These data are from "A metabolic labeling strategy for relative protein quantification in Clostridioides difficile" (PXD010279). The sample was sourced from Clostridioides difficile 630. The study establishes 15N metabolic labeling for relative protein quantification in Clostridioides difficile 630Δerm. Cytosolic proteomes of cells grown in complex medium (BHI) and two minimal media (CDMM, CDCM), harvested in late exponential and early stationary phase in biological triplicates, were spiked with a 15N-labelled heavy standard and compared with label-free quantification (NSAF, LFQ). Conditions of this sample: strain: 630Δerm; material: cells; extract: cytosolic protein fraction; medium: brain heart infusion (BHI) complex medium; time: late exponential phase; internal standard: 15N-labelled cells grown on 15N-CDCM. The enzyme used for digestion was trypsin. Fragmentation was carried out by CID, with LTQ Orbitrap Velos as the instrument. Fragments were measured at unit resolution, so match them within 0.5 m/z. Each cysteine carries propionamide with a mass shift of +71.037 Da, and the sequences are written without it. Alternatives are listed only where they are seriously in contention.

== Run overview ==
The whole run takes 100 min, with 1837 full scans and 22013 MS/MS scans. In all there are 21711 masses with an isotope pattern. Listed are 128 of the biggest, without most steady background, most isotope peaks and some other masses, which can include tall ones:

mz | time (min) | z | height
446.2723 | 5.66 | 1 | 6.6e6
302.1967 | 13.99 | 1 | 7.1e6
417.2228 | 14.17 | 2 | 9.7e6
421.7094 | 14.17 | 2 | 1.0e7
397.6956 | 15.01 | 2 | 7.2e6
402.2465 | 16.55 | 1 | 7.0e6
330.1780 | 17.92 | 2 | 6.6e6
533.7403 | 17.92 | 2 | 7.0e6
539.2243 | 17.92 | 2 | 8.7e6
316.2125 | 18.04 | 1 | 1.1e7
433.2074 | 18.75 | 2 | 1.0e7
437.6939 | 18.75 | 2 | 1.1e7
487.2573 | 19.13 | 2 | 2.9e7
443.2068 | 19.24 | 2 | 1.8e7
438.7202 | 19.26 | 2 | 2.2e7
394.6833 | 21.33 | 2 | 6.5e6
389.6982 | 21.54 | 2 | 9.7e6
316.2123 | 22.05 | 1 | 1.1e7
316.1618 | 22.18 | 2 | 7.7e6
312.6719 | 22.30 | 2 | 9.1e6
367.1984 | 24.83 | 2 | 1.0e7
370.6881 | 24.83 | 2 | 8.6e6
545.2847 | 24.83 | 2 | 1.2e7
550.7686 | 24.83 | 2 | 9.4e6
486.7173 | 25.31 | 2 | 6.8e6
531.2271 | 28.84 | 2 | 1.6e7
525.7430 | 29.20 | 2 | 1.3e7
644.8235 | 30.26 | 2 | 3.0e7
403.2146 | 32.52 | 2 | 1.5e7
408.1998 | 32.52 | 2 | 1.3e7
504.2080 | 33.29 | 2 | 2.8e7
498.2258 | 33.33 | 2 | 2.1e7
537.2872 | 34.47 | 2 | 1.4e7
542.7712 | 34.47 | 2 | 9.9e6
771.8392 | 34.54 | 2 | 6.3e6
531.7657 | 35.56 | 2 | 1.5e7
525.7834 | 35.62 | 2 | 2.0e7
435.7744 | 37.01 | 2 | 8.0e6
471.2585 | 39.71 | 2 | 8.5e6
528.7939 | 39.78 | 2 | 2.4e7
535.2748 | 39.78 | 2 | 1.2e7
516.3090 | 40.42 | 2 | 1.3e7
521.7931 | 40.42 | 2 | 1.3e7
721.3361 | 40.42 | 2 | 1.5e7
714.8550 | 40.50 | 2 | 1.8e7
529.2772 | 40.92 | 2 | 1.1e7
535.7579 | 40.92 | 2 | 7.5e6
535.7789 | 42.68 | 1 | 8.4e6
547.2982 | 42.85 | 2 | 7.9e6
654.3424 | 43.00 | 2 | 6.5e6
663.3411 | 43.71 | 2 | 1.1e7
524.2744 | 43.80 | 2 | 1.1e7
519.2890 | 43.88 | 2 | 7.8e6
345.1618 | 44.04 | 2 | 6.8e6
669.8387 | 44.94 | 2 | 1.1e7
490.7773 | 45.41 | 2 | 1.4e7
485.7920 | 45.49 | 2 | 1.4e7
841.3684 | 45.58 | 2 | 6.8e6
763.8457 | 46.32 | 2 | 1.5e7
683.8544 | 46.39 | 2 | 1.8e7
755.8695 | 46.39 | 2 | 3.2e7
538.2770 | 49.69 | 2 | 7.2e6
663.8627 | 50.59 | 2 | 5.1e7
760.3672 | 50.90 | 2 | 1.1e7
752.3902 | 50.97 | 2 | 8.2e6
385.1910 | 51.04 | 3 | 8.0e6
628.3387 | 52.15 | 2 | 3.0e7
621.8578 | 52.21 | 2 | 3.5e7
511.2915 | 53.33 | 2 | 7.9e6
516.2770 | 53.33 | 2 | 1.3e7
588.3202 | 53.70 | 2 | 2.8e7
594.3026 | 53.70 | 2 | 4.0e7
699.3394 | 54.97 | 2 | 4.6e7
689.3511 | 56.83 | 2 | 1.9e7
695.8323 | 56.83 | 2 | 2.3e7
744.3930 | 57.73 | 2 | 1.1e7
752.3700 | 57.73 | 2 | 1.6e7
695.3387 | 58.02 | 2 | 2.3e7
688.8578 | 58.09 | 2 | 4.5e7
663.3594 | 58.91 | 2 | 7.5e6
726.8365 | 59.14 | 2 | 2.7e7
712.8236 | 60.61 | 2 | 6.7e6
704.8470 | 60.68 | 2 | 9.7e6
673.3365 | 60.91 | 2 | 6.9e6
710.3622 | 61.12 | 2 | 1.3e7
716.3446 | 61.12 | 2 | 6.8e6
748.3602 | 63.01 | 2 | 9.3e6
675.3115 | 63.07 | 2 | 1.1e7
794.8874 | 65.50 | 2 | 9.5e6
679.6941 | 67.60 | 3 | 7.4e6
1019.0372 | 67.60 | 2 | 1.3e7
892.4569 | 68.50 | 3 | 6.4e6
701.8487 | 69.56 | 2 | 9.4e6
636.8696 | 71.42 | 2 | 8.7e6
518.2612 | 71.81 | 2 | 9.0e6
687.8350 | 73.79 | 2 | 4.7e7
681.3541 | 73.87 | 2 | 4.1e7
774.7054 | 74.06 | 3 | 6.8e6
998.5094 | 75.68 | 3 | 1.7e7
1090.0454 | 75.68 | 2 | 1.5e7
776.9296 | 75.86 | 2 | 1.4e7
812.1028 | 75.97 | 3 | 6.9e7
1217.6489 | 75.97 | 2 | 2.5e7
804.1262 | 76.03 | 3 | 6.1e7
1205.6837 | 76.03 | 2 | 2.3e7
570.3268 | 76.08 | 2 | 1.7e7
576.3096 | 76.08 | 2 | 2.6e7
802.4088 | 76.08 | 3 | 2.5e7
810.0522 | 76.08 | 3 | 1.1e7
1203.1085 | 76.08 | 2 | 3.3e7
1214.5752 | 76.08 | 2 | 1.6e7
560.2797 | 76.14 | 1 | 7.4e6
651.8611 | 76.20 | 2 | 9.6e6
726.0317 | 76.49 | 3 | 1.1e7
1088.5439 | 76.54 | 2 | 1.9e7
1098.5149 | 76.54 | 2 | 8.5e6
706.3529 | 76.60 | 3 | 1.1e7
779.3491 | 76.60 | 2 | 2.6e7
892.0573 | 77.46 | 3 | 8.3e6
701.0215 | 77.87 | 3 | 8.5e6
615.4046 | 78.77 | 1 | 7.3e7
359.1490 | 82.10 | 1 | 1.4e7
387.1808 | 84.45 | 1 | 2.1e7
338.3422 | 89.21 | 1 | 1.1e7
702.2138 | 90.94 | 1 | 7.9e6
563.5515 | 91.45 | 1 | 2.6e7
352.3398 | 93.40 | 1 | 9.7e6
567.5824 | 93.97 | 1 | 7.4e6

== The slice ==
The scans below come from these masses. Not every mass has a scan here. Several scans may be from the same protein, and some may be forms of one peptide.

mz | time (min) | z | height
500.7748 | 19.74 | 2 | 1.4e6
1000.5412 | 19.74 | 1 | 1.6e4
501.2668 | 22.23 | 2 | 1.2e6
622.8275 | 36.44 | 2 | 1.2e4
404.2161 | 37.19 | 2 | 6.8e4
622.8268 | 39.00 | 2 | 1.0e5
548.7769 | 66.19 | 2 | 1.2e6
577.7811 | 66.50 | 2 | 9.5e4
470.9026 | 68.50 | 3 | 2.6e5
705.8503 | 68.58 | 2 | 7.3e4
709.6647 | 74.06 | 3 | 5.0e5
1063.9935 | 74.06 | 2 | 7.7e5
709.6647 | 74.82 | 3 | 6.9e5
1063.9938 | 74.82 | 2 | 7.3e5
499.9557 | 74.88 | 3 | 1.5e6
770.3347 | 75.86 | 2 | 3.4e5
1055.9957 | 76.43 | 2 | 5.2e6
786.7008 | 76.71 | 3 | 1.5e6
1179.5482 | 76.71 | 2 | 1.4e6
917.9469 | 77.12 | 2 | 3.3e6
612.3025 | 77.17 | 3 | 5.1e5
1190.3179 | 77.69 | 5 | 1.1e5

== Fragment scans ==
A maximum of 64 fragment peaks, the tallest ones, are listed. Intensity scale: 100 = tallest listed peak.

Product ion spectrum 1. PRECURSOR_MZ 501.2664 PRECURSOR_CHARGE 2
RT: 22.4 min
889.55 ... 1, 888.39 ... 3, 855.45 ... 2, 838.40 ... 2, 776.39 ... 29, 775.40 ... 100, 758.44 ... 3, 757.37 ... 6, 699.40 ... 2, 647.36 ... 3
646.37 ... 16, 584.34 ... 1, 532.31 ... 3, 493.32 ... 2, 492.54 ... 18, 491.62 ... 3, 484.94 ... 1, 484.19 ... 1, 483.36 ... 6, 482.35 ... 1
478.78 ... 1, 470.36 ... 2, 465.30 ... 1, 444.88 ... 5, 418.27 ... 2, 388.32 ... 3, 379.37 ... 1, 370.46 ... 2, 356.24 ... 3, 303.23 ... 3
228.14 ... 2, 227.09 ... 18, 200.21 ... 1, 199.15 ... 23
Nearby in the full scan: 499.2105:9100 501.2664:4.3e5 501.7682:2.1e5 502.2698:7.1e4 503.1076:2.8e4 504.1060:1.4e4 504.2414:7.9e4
What each peak is: 303.23 -> y3 +GVK | 418.27 -> y4 +N[Deamidated] | 532.31 -> y5 +N | 646.37 -> y6 +N | 775.40 -> y7 +E | 388.32 -> y7++ | 888.39 -> y8 +I | 444.88 -> y8++ | 227.09 -> b2 +LI | 356.24 -> b3 +E | 584.34 -> b5 +NN | 699.40 -> b6 +N[Deamidated] | 855.45 -> b8 +GV | 757.37 -> y7-H2O | 199.15 -> a2 | 492.54 -> precursor-H2O++ | 647.36 -> y6 isotope | 776.39 -> y7 isotope | 889.55 -> y8 isotope
Rank 1: LIENNN[Deamidated]GVK, probability 0.99
Source protein: Isoleucine--tRNA ligase (ileS, Q182V2)

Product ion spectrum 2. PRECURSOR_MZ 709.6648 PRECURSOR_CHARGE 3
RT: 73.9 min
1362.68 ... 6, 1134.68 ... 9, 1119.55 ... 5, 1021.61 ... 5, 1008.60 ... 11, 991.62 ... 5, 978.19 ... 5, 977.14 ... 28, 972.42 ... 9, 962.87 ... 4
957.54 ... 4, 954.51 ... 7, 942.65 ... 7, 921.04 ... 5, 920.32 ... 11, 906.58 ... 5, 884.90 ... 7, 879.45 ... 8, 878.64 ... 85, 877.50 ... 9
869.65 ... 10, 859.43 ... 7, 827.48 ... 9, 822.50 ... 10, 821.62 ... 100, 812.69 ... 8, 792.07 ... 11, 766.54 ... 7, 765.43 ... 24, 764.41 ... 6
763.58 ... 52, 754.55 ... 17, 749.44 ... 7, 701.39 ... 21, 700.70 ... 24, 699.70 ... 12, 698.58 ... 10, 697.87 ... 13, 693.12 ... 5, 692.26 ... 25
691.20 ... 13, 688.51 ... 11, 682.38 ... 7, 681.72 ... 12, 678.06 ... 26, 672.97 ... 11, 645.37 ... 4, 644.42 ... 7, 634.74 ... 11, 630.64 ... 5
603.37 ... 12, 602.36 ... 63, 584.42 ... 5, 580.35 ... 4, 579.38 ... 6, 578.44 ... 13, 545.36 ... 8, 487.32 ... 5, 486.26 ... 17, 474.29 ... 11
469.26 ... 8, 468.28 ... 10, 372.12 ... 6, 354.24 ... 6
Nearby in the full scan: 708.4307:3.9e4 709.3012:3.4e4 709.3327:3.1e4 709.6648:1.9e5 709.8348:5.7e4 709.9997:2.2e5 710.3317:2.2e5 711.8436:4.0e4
What each peak is: 474.29 -> y4 | 545.36 -> y5 +A | 602.36 -> y6 +G | 765.43 -> y7 +Y | 1008.60 -> y9 +DQ | 578.44 -> y10++ +F | 634.74 -> y11++ +L | 699.70 -> y12++ +E | 821.62 -> y14++ +PM[Oxidation] | 878.64 -> y15++ +N | 372.12 -> b4 | 486.26 -> b5 +N | 859.43 -> b8 +PM[Oxidation]E | 972.42 -> b9 +L | 1119.55 -> b10 +F | 1362.68 -> b12 +DQ | 681.72 -> b12++ | 763.58 -> b13++ +Y | 792.07 -> b14++ +G | 827.48 -> b15++ +A | 884.90 -> b16++ +D | 920.32 -> b17++ +A | 977.14 -> b18++ +L | 584.42 -> y6-H2O | 869.65 -> y15-H2O++ | 354.24 -> b4-H2O | 468.28 -> b5-H2O | 954.51 -> b9-H2O | 672.97 -> b12-H2O++ | 754.55 -> b13-H2O++ | 487.32 -> b5 isotope | 603.37 -> y6 isotope | 766.54 -> y7 isotope
Rank 1: GNTVNPM[Oxidation]ELFDQYGADALR, probability 0.99
Source protein: Isoleucine--tRNA ligase (ileS, Q182V2)

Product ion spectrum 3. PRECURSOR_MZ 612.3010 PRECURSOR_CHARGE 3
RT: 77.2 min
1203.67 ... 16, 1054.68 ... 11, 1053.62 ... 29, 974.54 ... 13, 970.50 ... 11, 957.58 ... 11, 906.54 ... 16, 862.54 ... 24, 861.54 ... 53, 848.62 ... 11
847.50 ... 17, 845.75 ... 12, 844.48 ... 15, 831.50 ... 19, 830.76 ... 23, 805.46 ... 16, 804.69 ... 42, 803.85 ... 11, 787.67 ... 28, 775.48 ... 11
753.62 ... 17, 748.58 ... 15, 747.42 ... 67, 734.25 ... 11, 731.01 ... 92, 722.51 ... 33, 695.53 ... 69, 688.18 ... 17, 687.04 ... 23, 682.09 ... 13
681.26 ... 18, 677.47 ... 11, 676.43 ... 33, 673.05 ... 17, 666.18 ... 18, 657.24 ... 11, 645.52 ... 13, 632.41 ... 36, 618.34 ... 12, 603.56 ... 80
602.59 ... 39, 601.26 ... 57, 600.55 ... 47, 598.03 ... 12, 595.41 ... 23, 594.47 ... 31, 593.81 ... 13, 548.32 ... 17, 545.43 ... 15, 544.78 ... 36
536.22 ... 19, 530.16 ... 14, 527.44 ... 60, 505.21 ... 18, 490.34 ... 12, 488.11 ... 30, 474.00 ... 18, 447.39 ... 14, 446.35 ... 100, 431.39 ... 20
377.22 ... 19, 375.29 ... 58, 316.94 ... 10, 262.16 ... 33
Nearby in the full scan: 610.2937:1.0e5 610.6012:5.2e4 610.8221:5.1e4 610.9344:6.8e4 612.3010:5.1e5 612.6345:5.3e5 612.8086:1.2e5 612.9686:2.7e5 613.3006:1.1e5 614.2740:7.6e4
What each peak is: 262.16 -> y2 +SR | 375.29 -> y3 +I | 446.35 -> y4 +A | 632.41 -> y5 +W | 316.94 -> y5++ | 666.18 -> y11++ | 505.21 -> b4 | 618.34 -> b5 +L | 1203.67 -> b10 | 602.59 -> b10++ | 695.53 -> b11++ +W | 731.01 -> b12++ +A | 787.67 -> b13++ +I | 431.39 -> y7++ or b7++ | 488.11 -> y8++ or b8++ | 544.78 -> b9++ or y9++ | 747.42 -> y6 or b6 | 844.48 -> y14++ or y7-NH3 | 861.54 -> y7 or b7 | 974.54 -> y8 or b8 | 447.39 -> y4 isotope
Rank 1: FGNWLENLNDWAISR, probability 0.99
Source protein: Isoleucine--tRNA ligase (ileS, Q182V2)

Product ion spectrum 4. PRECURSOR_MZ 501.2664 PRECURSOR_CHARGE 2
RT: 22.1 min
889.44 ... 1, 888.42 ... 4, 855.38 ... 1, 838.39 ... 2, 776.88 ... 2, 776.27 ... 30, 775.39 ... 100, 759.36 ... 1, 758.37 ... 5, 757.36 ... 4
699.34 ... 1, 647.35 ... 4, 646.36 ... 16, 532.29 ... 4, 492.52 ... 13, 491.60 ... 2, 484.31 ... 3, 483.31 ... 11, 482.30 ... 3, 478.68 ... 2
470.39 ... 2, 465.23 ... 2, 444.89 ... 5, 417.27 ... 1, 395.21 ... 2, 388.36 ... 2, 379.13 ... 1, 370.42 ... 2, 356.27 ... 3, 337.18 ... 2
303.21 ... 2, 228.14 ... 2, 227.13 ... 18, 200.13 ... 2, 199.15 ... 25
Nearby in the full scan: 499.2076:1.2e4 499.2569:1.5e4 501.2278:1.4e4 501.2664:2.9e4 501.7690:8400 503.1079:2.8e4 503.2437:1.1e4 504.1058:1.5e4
Same precursor as scan 1 and at about the same time. A modification may sit on another residue here, which would move the fragments between the two sites. Shared peaks include scan 1's b3, b6, y3, y5, y6, y7, y8 and y8++.
What each peak is: 303.21 -> y3 +GVK | 532.29 -> y5 +N[Deamidated]N | 646.36 -> y6 +N | 775.39 -> y7 +E | 888.42 -> y8 +I | 444.89 -> y8++ | 227.13 -> b2 +LI | 356.27 -> b3 +E | 699.34 -> b6 +NN[Deamidated]N | 757.36 -> y7-H2O | 758.37 -> y7-NH3 | 199.15 -> a2 | 492.52 -> precursor-H2O++ | 647.35 -> y6 isotope | 759.36 -> y7-NH3 isotope | 776.27 -> y7 isotope | 889.44 -> y8 isotope
Rank 1: LIENN[Deamidated]NGVK, probability 0.50; LIENNN[Deamidated]GVK, probability 0.45
Positional isomers that this scan does not fully resolve.
Source protein: Isoleucine--tRNA ligase (ileS, Q182V2)

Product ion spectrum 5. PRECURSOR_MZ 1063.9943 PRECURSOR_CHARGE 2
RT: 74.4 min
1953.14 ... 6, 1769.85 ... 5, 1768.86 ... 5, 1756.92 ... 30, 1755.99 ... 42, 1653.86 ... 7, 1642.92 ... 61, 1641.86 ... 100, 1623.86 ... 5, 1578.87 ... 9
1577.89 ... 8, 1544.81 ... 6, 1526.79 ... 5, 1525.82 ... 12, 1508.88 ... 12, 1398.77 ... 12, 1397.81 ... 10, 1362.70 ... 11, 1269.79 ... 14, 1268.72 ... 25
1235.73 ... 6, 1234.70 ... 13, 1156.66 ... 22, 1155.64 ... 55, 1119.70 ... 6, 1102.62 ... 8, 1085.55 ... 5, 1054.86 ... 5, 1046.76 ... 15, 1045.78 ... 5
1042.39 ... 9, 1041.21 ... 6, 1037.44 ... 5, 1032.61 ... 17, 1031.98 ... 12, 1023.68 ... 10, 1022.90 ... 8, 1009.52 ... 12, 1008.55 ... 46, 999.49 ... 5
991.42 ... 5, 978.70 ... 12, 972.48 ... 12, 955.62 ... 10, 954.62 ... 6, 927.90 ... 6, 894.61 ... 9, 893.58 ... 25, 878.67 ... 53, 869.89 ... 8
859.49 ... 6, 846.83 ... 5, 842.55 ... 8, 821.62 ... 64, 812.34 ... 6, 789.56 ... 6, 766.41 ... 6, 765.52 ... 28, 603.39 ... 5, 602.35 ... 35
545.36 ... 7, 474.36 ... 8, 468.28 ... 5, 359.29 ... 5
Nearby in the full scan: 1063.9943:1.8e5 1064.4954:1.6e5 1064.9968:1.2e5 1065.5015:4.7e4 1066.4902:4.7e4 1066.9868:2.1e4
Same neutral mass as scan 2, in a different charge state. Recurring here: that scan's b12, y4, y5, y6, y7, y9, y14++ and y15++.
What each peak is: 359.29 -> y3 +ALR | 474.36 -> y4 +D | 545.36 -> y5 +A | 602.35 -> y6 +G | 765.52 -> y7 +Y | 893.58 -> y8 +Q | 1008.55 -> y9 +D | 1155.64 -> y10 +F | 1268.72 -> y11 +L | 1397.81 -> y12 +E | 1544.81 -> y13 +M[Oxidation] | 1641.86 -> y14 +P | 821.62 -> y14++ | 1755.99 -> y15 +N | 878.67 -> y15++ | 978.70 -> y17++ +TV | 859.49 -> b8 | 972.48 -> b9 +L | 1119.70 -> b10 +F | 1234.70 -> b11 +D | 1362.70 -> b12 +Q | 1525.82 -> b13 +Y | 1653.86 -> b15 +GA | 1768.86 -> b16 +D | 1953.14 -> b18 +AL | 1623.86 -> y14-H2O | 468.28 -> b5-H2O | 842.55 -> b8-NH3 | 954.62 -> b9-H2O | 955.62 -> b9-NH3 | 1102.62 -> b10-NH3 | 603.39 -> y6 isotope | 766.41 -> y7 isotope | 894.61 -> y8 isotope | 1009.52 -> y9 isotope | 1156.66 -> y10 isotope | 1235.73 -> b11 isotope | 1269.79 -> y11 isotope | 1642.92 -> y14 isotope | 1756.92 -> y15 isotope | 1769.85 -> b16 isotope
Rank 1: GNTVNPM[Oxidation]ELFDQYGADALR, probability 0.99
Source protein: Isoleucine--tRNA ligase (ileS, Q182V2)

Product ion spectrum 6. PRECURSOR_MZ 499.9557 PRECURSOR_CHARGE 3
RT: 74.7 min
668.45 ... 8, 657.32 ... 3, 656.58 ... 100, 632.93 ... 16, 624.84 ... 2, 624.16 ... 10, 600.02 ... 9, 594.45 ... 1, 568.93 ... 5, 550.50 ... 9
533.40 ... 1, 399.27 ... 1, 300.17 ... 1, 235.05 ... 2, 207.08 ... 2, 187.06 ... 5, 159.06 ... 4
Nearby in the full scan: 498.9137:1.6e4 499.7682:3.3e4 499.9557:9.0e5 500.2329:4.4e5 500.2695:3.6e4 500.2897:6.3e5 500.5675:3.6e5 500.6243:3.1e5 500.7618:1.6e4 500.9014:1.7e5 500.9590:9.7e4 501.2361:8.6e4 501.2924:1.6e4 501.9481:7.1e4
What each peak is: 550.50 -> y10++ | 600.02 -> y11++ +V | 656.58 -> y12++ +L | 300.17 -> b3 +SVL | 399.27 -> b4 +V | 657.32 -> y6-H2O | 159.06 -> a2
Rank 1: SVLVPDLVLDKDGK, probability 0.60
Source protein: Isoleucine--tRNA ligase (ileS, Q182V2), if the peptide is right

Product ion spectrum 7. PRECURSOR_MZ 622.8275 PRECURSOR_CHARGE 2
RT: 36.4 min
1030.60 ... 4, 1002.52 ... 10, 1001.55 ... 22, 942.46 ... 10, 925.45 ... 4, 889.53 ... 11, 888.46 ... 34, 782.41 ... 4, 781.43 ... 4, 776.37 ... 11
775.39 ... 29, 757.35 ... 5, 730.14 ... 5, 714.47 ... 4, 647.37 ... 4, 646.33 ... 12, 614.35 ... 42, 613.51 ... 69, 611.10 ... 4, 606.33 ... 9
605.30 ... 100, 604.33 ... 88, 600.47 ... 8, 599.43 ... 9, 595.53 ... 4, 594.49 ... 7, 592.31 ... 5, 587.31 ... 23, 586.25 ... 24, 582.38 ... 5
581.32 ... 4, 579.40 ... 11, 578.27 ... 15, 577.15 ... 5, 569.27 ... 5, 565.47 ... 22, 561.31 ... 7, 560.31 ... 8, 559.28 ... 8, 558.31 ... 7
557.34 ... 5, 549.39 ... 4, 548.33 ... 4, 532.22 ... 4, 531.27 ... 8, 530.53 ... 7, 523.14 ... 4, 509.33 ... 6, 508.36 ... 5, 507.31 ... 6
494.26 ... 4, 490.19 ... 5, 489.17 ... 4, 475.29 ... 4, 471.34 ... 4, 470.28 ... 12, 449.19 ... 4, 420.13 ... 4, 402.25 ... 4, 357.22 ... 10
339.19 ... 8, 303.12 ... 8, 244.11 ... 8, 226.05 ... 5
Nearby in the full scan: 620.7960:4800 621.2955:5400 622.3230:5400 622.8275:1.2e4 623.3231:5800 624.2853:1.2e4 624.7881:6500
Relative to scan 1, this peptide measures about 243.12 Da heavier. The peaks in common include that scan's y3, y6, y7 and y8. Shifted by that mass: scan 1's b2 to 470.28 (b4 here), b3 to 599.43 (b5 here), b6 to 942.46 (b8 here).
What each peak is: 303.12 -> y3 +GVK | 646.33 -> y6 +NNN[Deamidated] | 775.39 -> y7 +E | 888.46 -> y8 +I | 1001.55 -> y9 +L | 565.47 -> y10++ +K | 244.11 -> b2 +DK | 357.22 -> b3 +L | 470.28 -> b4 +I | 599.43 -> b5 +E | 942.46 -> b8 +NNN[Deamidated] | 757.35 -> y7-H2O | 226.05 -> b2-H2O | 339.19 -> b3-H2O | 581.32 -> b5-H2O | 582.38 -> b5-NH3 | 925.45 -> b8-NH3 | 613.51 -> precursor-H2O++ | 471.34 -> b4 isotope | 647.37 -> y6 isotope | 776.37 -> y7 isotope | 889.53 -> y8 isotope | 1002.52 -> y9 isotope
Rank 1: DKLIENNN[Deamidated]GVK, probability 0.65; DKLIEN[Deamidated]NNGVK, probability 0.35
Positional isomers that this scan does not fully resolve.
Source protein: Isoleucine--tRNA ligase (ileS, Q182V2)

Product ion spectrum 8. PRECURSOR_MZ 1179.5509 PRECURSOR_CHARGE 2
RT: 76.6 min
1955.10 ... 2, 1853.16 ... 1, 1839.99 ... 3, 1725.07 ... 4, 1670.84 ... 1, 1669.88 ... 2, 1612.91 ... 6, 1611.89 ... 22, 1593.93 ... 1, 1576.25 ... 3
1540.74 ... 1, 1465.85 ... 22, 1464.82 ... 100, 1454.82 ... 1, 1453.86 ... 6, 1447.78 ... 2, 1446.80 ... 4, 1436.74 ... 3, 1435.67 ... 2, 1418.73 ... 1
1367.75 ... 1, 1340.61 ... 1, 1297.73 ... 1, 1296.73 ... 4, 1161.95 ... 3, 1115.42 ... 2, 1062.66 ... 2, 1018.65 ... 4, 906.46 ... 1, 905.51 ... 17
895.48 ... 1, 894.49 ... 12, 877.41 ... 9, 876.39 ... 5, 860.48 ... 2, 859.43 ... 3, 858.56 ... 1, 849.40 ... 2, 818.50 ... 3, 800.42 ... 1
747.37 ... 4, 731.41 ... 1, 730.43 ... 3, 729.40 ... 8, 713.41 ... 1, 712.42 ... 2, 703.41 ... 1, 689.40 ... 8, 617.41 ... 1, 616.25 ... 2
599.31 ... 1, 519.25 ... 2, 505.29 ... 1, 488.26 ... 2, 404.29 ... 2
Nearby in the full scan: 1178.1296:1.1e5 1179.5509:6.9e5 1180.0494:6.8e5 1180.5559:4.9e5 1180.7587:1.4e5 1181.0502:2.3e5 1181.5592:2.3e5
What each peak is: 689.40 -> y6 | 818.50 -> y7 +E | 905.51 -> y8 +S | 1018.65 -> y9 +I | 1296.73 -> y11 +DY | 1464.82 -> y13 +PA | 1611.89 -> y14 +F | 1725.07 -> y15 +L | 1115.42 -> y19++ | 747.37 -> b6 | 894.49 -> b7 +F | 1062.66 -> b9 +PA | 1453.86 -> b12 +DYI | 1669.88 -> b14 +SE | 1839.99 -> b16 +GI | 1446.80 -> y13-H2O | 488.26 -> b4-H2O | 616.25 -> b5-H2O | 729.40 -> b6-H2O | 876.39 -> b7-H2O | 877.41 -> b7-NH3 | 1435.67 -> b12-H2O | 1436.74 -> b12-NH3 | 895.48 -> b7 isotope | 906.46 -> y8 isotope | 1297.73 -> y11 isotope | 1454.82 -> b12 isotope | 1465.85 -> y13 isotope | 1612.91 -> y14 isotope | 1670.84 -> b14 isotope
Rank 1: ENFDQLFPADYISEGIDQTR, probability 0.99
Source protein: Isoleucine--tRNA ligase (ileS, Q182V2)

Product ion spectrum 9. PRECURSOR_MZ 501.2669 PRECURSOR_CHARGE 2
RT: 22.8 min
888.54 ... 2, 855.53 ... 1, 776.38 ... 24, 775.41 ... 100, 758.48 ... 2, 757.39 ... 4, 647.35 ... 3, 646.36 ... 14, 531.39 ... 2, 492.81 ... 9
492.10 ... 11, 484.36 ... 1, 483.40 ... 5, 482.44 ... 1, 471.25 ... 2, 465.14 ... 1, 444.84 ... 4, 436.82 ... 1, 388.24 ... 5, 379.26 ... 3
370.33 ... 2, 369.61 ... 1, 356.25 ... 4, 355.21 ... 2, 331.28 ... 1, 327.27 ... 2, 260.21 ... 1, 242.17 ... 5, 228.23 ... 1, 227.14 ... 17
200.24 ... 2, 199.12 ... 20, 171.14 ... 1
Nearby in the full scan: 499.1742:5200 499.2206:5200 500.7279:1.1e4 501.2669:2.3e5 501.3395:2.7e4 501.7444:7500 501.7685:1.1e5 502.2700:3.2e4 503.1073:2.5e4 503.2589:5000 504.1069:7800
Same precursor as scan 1 and at about the same time. A modification may sit on another residue here, which would move the fragments between the two sites. Shared peaks include that scan's b2, b3, y6, y7, y7++ and y8++.
What each peak is: 646.36 -> y6 | 775.41 -> y7 +E | 388.24 -> y7++ | 444.84 -> y8++ +I | 227.14 -> b2 +LI | 356.25 -> b3 +E | 471.25 -> b4 +N[Deamidated] | 757.39 -> y7-H2O | 379.26 -> y7-H2O++ | 199.12 -> a2 | 492.10 -> precursor-H2O++ | 647.35 -> y6 isotope | 758.48 -> y7-H2O isotope | 776.38 -> y7 isotope
Rank 1: LIEN[Deamidated]NNGVK, probability 0.90; LIENNN[Deamidated]GVK, probability 0.10
Positional isomers that this scan does not fully resolve.
Source protein: Isoleucine--tRNA ligase (ileS, Q182V2)

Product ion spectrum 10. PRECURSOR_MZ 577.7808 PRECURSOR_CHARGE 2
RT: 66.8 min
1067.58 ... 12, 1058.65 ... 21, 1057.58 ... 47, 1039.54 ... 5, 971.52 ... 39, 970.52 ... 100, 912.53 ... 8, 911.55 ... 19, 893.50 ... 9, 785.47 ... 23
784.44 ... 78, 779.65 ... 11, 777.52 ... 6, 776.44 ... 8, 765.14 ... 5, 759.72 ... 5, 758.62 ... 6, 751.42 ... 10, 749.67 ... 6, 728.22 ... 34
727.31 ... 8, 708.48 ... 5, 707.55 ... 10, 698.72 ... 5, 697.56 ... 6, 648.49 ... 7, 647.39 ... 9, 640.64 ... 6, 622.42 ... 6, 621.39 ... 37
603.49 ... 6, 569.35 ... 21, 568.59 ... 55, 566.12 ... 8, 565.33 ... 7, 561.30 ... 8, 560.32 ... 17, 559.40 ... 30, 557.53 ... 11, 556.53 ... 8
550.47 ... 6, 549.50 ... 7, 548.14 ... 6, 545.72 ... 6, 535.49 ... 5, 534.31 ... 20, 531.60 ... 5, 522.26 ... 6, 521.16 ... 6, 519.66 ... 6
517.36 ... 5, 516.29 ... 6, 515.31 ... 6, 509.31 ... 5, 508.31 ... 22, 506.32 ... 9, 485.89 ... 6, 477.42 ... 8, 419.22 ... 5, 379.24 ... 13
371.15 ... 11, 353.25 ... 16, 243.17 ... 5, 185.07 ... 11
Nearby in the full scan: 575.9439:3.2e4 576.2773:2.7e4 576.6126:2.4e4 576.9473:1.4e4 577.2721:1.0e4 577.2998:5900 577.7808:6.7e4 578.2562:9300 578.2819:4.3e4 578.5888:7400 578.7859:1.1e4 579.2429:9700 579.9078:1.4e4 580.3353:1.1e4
What each peak is: 379.24 -> y3 +MTK | 508.31 -> y4 +E | 621.39 -> y5 +I | 784.44 -> y6 +Y | 970.52 -> y7 +W | 485.89 -> y7++ | 1057.58 -> y8 +S | 185.07 -> b2 +PS | 371.15 -> b3 +W | 534.31 -> b4 +Y | 647.39 -> b5 +I | 776.44 -> b6 +E | 603.49 -> y5-H2O | 1039.54 -> y8-H2O | 353.25 -> b3-H2O | 516.29 -> b4-H2O | 506.32 -> a4 | 568.59 -> precursor-H2O++ | 509.31 -> y4 isotope | 535.49 -> b4 isotope | 622.42 -> y5 isotope | 785.47 -> y6 isotope | 971.52 -> y7 isotope | 1058.65 -> y8 isotope
Rank 1: PSWYIEMTK, probability 0.99
Source protein: Isoleucine--tRNA ligase (ileS, Q182V2)

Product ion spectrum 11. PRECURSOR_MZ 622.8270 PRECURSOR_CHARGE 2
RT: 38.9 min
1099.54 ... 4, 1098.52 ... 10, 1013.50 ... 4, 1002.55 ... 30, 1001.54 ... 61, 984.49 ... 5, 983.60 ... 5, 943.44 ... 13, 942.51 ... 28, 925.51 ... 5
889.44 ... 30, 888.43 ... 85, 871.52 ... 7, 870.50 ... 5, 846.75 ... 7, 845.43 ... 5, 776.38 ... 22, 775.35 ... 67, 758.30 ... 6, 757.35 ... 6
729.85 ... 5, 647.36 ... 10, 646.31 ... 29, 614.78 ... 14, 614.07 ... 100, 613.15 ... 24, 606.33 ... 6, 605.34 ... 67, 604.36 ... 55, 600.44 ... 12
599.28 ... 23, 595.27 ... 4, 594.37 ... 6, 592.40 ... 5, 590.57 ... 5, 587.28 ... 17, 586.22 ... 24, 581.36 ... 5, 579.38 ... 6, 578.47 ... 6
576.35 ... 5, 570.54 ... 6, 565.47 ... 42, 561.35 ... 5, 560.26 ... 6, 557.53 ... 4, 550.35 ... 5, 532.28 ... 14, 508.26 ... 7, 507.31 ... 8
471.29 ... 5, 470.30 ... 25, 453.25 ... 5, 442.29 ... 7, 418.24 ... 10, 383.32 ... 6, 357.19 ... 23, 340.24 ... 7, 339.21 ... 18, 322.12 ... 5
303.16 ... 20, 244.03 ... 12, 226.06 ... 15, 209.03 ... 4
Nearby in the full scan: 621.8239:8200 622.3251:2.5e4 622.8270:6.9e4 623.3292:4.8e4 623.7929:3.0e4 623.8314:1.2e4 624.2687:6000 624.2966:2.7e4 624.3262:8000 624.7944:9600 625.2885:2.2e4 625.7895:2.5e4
Compared with scan 9, this peptide measures about 243.12 Da heavier. Shared peaks include that scan's y6 and y7. Moved by the same mass: that scan's b2 to 470.30 (b4 here), b3 to 599.28 (b5 here).
What each peak is: 303.16 -> y3 +GVK | 418.24 -> y4 +N[Deamidated] | 532.28 -> y5 +N | 646.31 -> y6 +N | 775.35 -> y7 +E | 888.43 -> y8 +I | 1001.54 -> y9 +L | 565.47 -> y10++ +K | 244.03 -> b2 +DK | 357.19 -> b3 +L | 470.30 -> b4 +I | 599.28 -> b5 +E | 942.51 -> b8 +NNN[Deamidated] | 1098.52 -> b10 +GV | 757.35 -> y7-H2O | 758.30 -> y7-NH3 | 870.50 -> y8-H2O | 983.60 -> y9-H2O | 984.49 -> y9-NH3 | 226.06 -> b2-H2O | 339.21 -> b3-H2O | 453.25 -> b4-NH3 | 581.36 -> b5-H2O | 925.51 -> b8-NH3 | 442.29 -> a4 | 614.07 -> precursor-H2O++ | 614.78 -> precursor-NH3++ | 471.29 -> b4 isotope | 600.44 -> b5 isotope | 647.36 -> y6 isotope | 776.38 -> y7 isotope | 889.44 -> y8 isotope | 943.44 -> b8 isotope | 1002.55 -> y9 isotope | 1099.54 -> b10 isotope
Rank 1: DKLIENNN[Deamidated]GVK, probability 0.99
Source protein: Isoleucine--tRNA ligase (ileS, Q182V2)

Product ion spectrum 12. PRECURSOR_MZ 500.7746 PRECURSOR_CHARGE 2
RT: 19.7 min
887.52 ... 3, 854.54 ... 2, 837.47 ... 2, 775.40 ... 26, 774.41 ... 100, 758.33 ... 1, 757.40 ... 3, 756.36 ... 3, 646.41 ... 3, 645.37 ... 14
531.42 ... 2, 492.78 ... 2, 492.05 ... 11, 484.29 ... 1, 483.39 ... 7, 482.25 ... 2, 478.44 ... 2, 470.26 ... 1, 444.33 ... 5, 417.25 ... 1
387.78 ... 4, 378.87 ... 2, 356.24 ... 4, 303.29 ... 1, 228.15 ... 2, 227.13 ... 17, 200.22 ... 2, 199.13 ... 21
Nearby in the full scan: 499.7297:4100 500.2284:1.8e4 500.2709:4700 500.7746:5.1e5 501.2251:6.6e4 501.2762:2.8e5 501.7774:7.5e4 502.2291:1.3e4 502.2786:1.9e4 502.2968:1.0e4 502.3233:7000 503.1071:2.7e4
Compared with scan 1, this peptide measures about 0.98 Da lighter. Recurring here: scan 1's b2, b3 and y3.
What each peak is: 303.29 -> y3 +GVK | 531.42 -> y5 +NN | 645.37 -> y6 +N | 774.41 -> y7 +E | 387.78 -> y7++ | 887.52 -> y8 +I | 444.33 -> y8++ | 227.13 -> b2 +LI | 356.24 -> b3 +E | 470.26 -> b4 +N | 854.54 -> b8 | 756.36 -> y7-H2O | 757.40 -> y7-NH3 | 837.47 -> b8-NH3 | 199.13 -> a2 | 492.05 -> precursor-H2O++ | 646.41 -> y6 isotope | 758.33 -> y7-NH3 isotope | 775.40 -> y7 isotope
Rank 1: LIENNNGVK, probability 0.99
Source protein: Isoleucine--tRNA ligase (ileS, Q182V2)

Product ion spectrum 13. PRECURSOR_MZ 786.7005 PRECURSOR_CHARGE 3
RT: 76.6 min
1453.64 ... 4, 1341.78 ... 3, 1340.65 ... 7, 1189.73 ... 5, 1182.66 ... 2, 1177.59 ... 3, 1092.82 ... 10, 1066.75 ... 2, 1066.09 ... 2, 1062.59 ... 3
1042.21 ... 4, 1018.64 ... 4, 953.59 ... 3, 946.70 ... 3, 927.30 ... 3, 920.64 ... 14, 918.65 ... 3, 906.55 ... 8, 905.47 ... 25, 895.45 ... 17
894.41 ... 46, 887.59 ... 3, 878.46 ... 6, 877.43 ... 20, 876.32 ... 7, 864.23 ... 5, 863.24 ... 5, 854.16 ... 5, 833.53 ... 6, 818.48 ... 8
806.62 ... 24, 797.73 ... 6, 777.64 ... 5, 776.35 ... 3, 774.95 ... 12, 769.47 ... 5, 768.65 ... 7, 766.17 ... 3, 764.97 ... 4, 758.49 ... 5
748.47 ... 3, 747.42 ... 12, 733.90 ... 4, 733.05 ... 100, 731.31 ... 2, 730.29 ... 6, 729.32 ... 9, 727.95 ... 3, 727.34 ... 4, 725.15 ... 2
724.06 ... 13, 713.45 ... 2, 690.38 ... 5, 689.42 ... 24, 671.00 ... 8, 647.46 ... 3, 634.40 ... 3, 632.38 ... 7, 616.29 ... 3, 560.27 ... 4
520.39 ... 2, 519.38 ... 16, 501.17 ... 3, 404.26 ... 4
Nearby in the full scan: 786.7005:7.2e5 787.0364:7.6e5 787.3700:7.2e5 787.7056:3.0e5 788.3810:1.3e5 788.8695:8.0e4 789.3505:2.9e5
Same neutral mass as scan 8, in a different charge state and at about the same time. The peaks in common include that scan's b6, b7, b9, b12, y6, y7, y8 and y9.
What each peak is: 404.26 -> y3 +QTR | 519.38 -> y4 +D | 632.38 -> y5 +I | 689.42 -> y6 +G | 818.48 -> y7 +E | 905.47 -> y8 +S | 1018.64 -> y9 +I | 733.05 -> y13++ | 806.62 -> y14++ +F | 863.24 -> y15++ +L | 634.40 -> b5 | 747.42 -> b6 +L | 894.41 -> b7 +F | 1062.59 -> b9 +PA | 1177.59 -> b10 +D | 1340.65 -> b11 +Y | 671.00 -> b11++ | 1453.64 -> b12 +I | 920.64 -> b16++ | 1042.21 -> b18++ +DQ | 1092.82 -> b19++ +T | 724.06 -> y13-H2O++ | 616.29 -> b5-H2O | 729.32 -> b6-H2O | 877.43 -> b7-NH3 | 520.39 -> y4 isotope | 690.38 -> y6 isotope | 748.47 -> b6 isotope | 878.46 -> b7-NH3 isotope | 895.45 -> b7 isotope | 906.55 -> y8 isotope | 1341.78 -> b11 isotope
Rank 1: ENFDQLFPADYISEGIDQTR, probability 0.99
Source protein: Isoleucine--tRNA ligase (ileS, Q182V2)

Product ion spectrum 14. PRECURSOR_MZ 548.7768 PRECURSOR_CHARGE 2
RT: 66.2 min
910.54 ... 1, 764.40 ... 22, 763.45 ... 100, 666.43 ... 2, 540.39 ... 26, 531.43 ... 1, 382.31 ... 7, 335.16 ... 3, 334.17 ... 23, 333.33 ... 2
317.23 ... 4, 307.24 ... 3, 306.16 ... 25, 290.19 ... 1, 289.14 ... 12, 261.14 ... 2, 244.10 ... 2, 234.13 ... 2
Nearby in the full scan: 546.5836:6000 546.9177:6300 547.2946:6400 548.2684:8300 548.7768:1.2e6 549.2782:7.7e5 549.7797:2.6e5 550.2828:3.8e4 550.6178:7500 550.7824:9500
What each peak is: 333.33 -> y3 +GEK | 666.43 -> y6 +SFV | 763.45 -> y7 +P | 382.31 -> y7++ | 910.54 -> y8 +F | 334.17 -> b2 +WF | 317.23 -> b2-NH3 | 306.16 -> a2
Rank 1: WFPSFVGEK, probability 0.99
Source protein: Isoleucine--tRNA ligase (ileS, Q182V2)

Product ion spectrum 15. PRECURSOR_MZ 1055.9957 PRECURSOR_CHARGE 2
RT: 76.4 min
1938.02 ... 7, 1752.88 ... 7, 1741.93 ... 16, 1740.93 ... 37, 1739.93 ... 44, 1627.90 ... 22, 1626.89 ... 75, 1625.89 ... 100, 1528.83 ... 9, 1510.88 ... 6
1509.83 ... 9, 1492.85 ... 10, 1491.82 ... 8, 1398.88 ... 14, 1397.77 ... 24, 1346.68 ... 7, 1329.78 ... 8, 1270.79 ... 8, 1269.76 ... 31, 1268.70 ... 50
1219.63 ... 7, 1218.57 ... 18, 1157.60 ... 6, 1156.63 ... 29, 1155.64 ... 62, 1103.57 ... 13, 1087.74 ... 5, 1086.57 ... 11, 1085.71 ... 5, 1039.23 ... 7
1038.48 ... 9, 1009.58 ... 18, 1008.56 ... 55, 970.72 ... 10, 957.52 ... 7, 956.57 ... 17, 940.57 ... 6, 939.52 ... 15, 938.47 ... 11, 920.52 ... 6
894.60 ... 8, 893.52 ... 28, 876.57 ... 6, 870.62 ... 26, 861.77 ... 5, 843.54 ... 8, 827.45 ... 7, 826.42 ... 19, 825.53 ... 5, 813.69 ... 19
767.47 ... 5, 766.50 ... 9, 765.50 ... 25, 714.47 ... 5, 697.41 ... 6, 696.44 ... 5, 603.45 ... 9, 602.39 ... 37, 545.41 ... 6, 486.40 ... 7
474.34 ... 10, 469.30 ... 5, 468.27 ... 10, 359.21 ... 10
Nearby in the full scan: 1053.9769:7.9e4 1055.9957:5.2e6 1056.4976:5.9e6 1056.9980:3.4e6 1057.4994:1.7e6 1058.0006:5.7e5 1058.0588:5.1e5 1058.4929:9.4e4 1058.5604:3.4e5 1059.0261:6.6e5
Compared with scan 2, the neutral mass is about 16.00 Da lighter. Shared peaks include that scan's b5, y4, y5, y6, y7 and y9. Moved by the same mass, divided by the ion's charge: scan 2's b8 to 843.54, b9 to 956.57, b10 to 1103.57, b12 to 1346.68, y14++ to 813.69.
What each peak is: 359.21 -> y3 +ALR | 474.34 -> y4 +D | 545.41 -> y5 +A | 602.39 -> y6 +G | 765.50 -> y7 +Y | 893.52 -> y8 +Q | 1008.56 -> y9 +D | 1155.64 -> y10 +F | 1268.70 -> y11 +L | 1397.77 -> y12 +E | 1528.83 -> y13 +M | 1625.89 -> y14 +P | 813.69 -> y14++ | 1739.93 -> y15 +N | 870.62 -> y15++ | 970.72 -> y17++ +TV | 486.40 -> b5 | 714.47 -> b7 +PM | 843.54 -> b8 +E | 956.57 -> b9 +L | 1103.57 -> b10 +F | 1218.57 -> b11 +D | 1346.68 -> b12 +Q | 1509.83 -> b13 +Y | 1752.88 -> b16 +GAD | 876.57 -> y8-NH3 | 468.27 -> b5-H2O | 696.44 -> b7-H2O | 697.41 -> b7-NH3 | 825.53 -> b8-H2O | 826.42 -> b8-NH3 | 938.47 -> b9-H2O | 939.52 -> b9-NH3 | 1085.71 -> b10-H2O | 1086.57 -> b10-NH3 | 1491.82 -> b13-H2O | 603.45 -> y6 isotope | 766.50 -> y7 isotope | 827.45 -> b8-NH3 isotope | 894.60 -> y8 isotope | 940.57 -> b9-NH3 isotope | 957.52 -> b9 isotope | 1009.58 -> y9 isotope | 1087.74 -> b10-NH3 isotope | 1156.63 -> y10 isotope | 1219.63 -> b11 isotope | 1269.76 -> y11 isotope | 1398.88 -> y12 isotope | 1626.89 -> y14 isotope | 1740.93 -> y15 isotope
Rank 1: GNTVNPMELFDQYGADALR, probability 0.99
Source protein: Isoleucine--tRNA ligase (ileS, Q182V2)

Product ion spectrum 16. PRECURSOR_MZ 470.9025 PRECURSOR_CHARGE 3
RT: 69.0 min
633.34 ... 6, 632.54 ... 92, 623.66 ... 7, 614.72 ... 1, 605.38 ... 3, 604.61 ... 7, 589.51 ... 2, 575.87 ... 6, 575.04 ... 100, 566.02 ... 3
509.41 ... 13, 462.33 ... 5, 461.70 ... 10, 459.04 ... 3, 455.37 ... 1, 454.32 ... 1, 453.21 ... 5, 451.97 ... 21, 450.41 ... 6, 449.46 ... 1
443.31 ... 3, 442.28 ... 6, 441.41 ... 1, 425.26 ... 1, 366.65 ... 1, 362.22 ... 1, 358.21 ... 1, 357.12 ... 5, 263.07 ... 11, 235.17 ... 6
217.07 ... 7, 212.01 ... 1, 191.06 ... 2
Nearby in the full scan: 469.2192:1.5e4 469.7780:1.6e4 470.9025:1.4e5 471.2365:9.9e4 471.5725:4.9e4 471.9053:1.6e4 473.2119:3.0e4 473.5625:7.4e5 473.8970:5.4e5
What each peak is: 604.61 -> y5 | 451.97 -> y8++ +GLK | 575.04 -> y10++ +MD | 632.54 -> y11++ +D | 263.07 -> b2 +FD | 235.17 -> a2 | 509.41 -> y9++ or b4
Rank 1: FDMDGLKEIQSK, probability 0.99
Source protein: Isoleucine--tRNA ligase (ileS, Q182V2)

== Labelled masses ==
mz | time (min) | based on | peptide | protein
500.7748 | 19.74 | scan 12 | LIENNNGVK | ileS
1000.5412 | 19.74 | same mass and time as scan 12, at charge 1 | LIENNNGVK | ileS
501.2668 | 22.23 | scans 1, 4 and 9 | LIENNN[Deamidated]GVK | ileS
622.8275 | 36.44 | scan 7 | DKLIENNN[Deamidated]GVK (site uncertain) | ileS
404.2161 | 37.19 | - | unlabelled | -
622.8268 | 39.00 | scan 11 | DKLIENNN[Deamidated]GVK | ileS
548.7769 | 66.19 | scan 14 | WFPSFVGEK | ileS
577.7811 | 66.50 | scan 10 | PSWYIEMTK | ileS
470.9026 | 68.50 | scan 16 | FDMDGLKEIQSK | ileS
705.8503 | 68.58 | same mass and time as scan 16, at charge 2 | FDMDGLKEIQSK | ileS
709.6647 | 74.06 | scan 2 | GNTVNPM[Oxidation]ELFDQYGADALR | ileS
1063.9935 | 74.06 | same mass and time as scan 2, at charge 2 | GNTVNPM[Oxidation]ELFDQYGADALR | ileS
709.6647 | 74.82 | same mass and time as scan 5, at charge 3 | GNTVNPM[Oxidation]ELFDQYGADALR | ileS
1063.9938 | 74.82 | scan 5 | GNTVNPM[Oxidation]ELFDQYGADALR | ileS
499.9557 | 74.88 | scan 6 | SVLVPDLVLDKDGK (uncertain) | ileS, if the peptide is right
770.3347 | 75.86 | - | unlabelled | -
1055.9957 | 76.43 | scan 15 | GNTVNPMELFDQYGADALR | ileS
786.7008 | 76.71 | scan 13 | ENFDQLFPADYISEGIDQTR | ileS
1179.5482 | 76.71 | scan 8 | ENFDQLFPADYISEGIDQTR | ileS
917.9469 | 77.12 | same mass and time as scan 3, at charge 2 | FGNWLENLNDWAISR | ileS
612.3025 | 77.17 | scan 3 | FGNWLENLNDWAISR | ileS
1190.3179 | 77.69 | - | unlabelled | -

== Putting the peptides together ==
- Scans 1, 2, 3, 4, 5, 7, 8, 9, 10, 11, 12, 13, 14, 15 and 16: 8 peptides of Isoleucine--tRNA ligase (ileS, Q182V2). These scans cover residues 402-410, 413-432, 434-448, 538-557, 598-616 and 631-642 of its 1035 residues. Scan 6 may belong here too.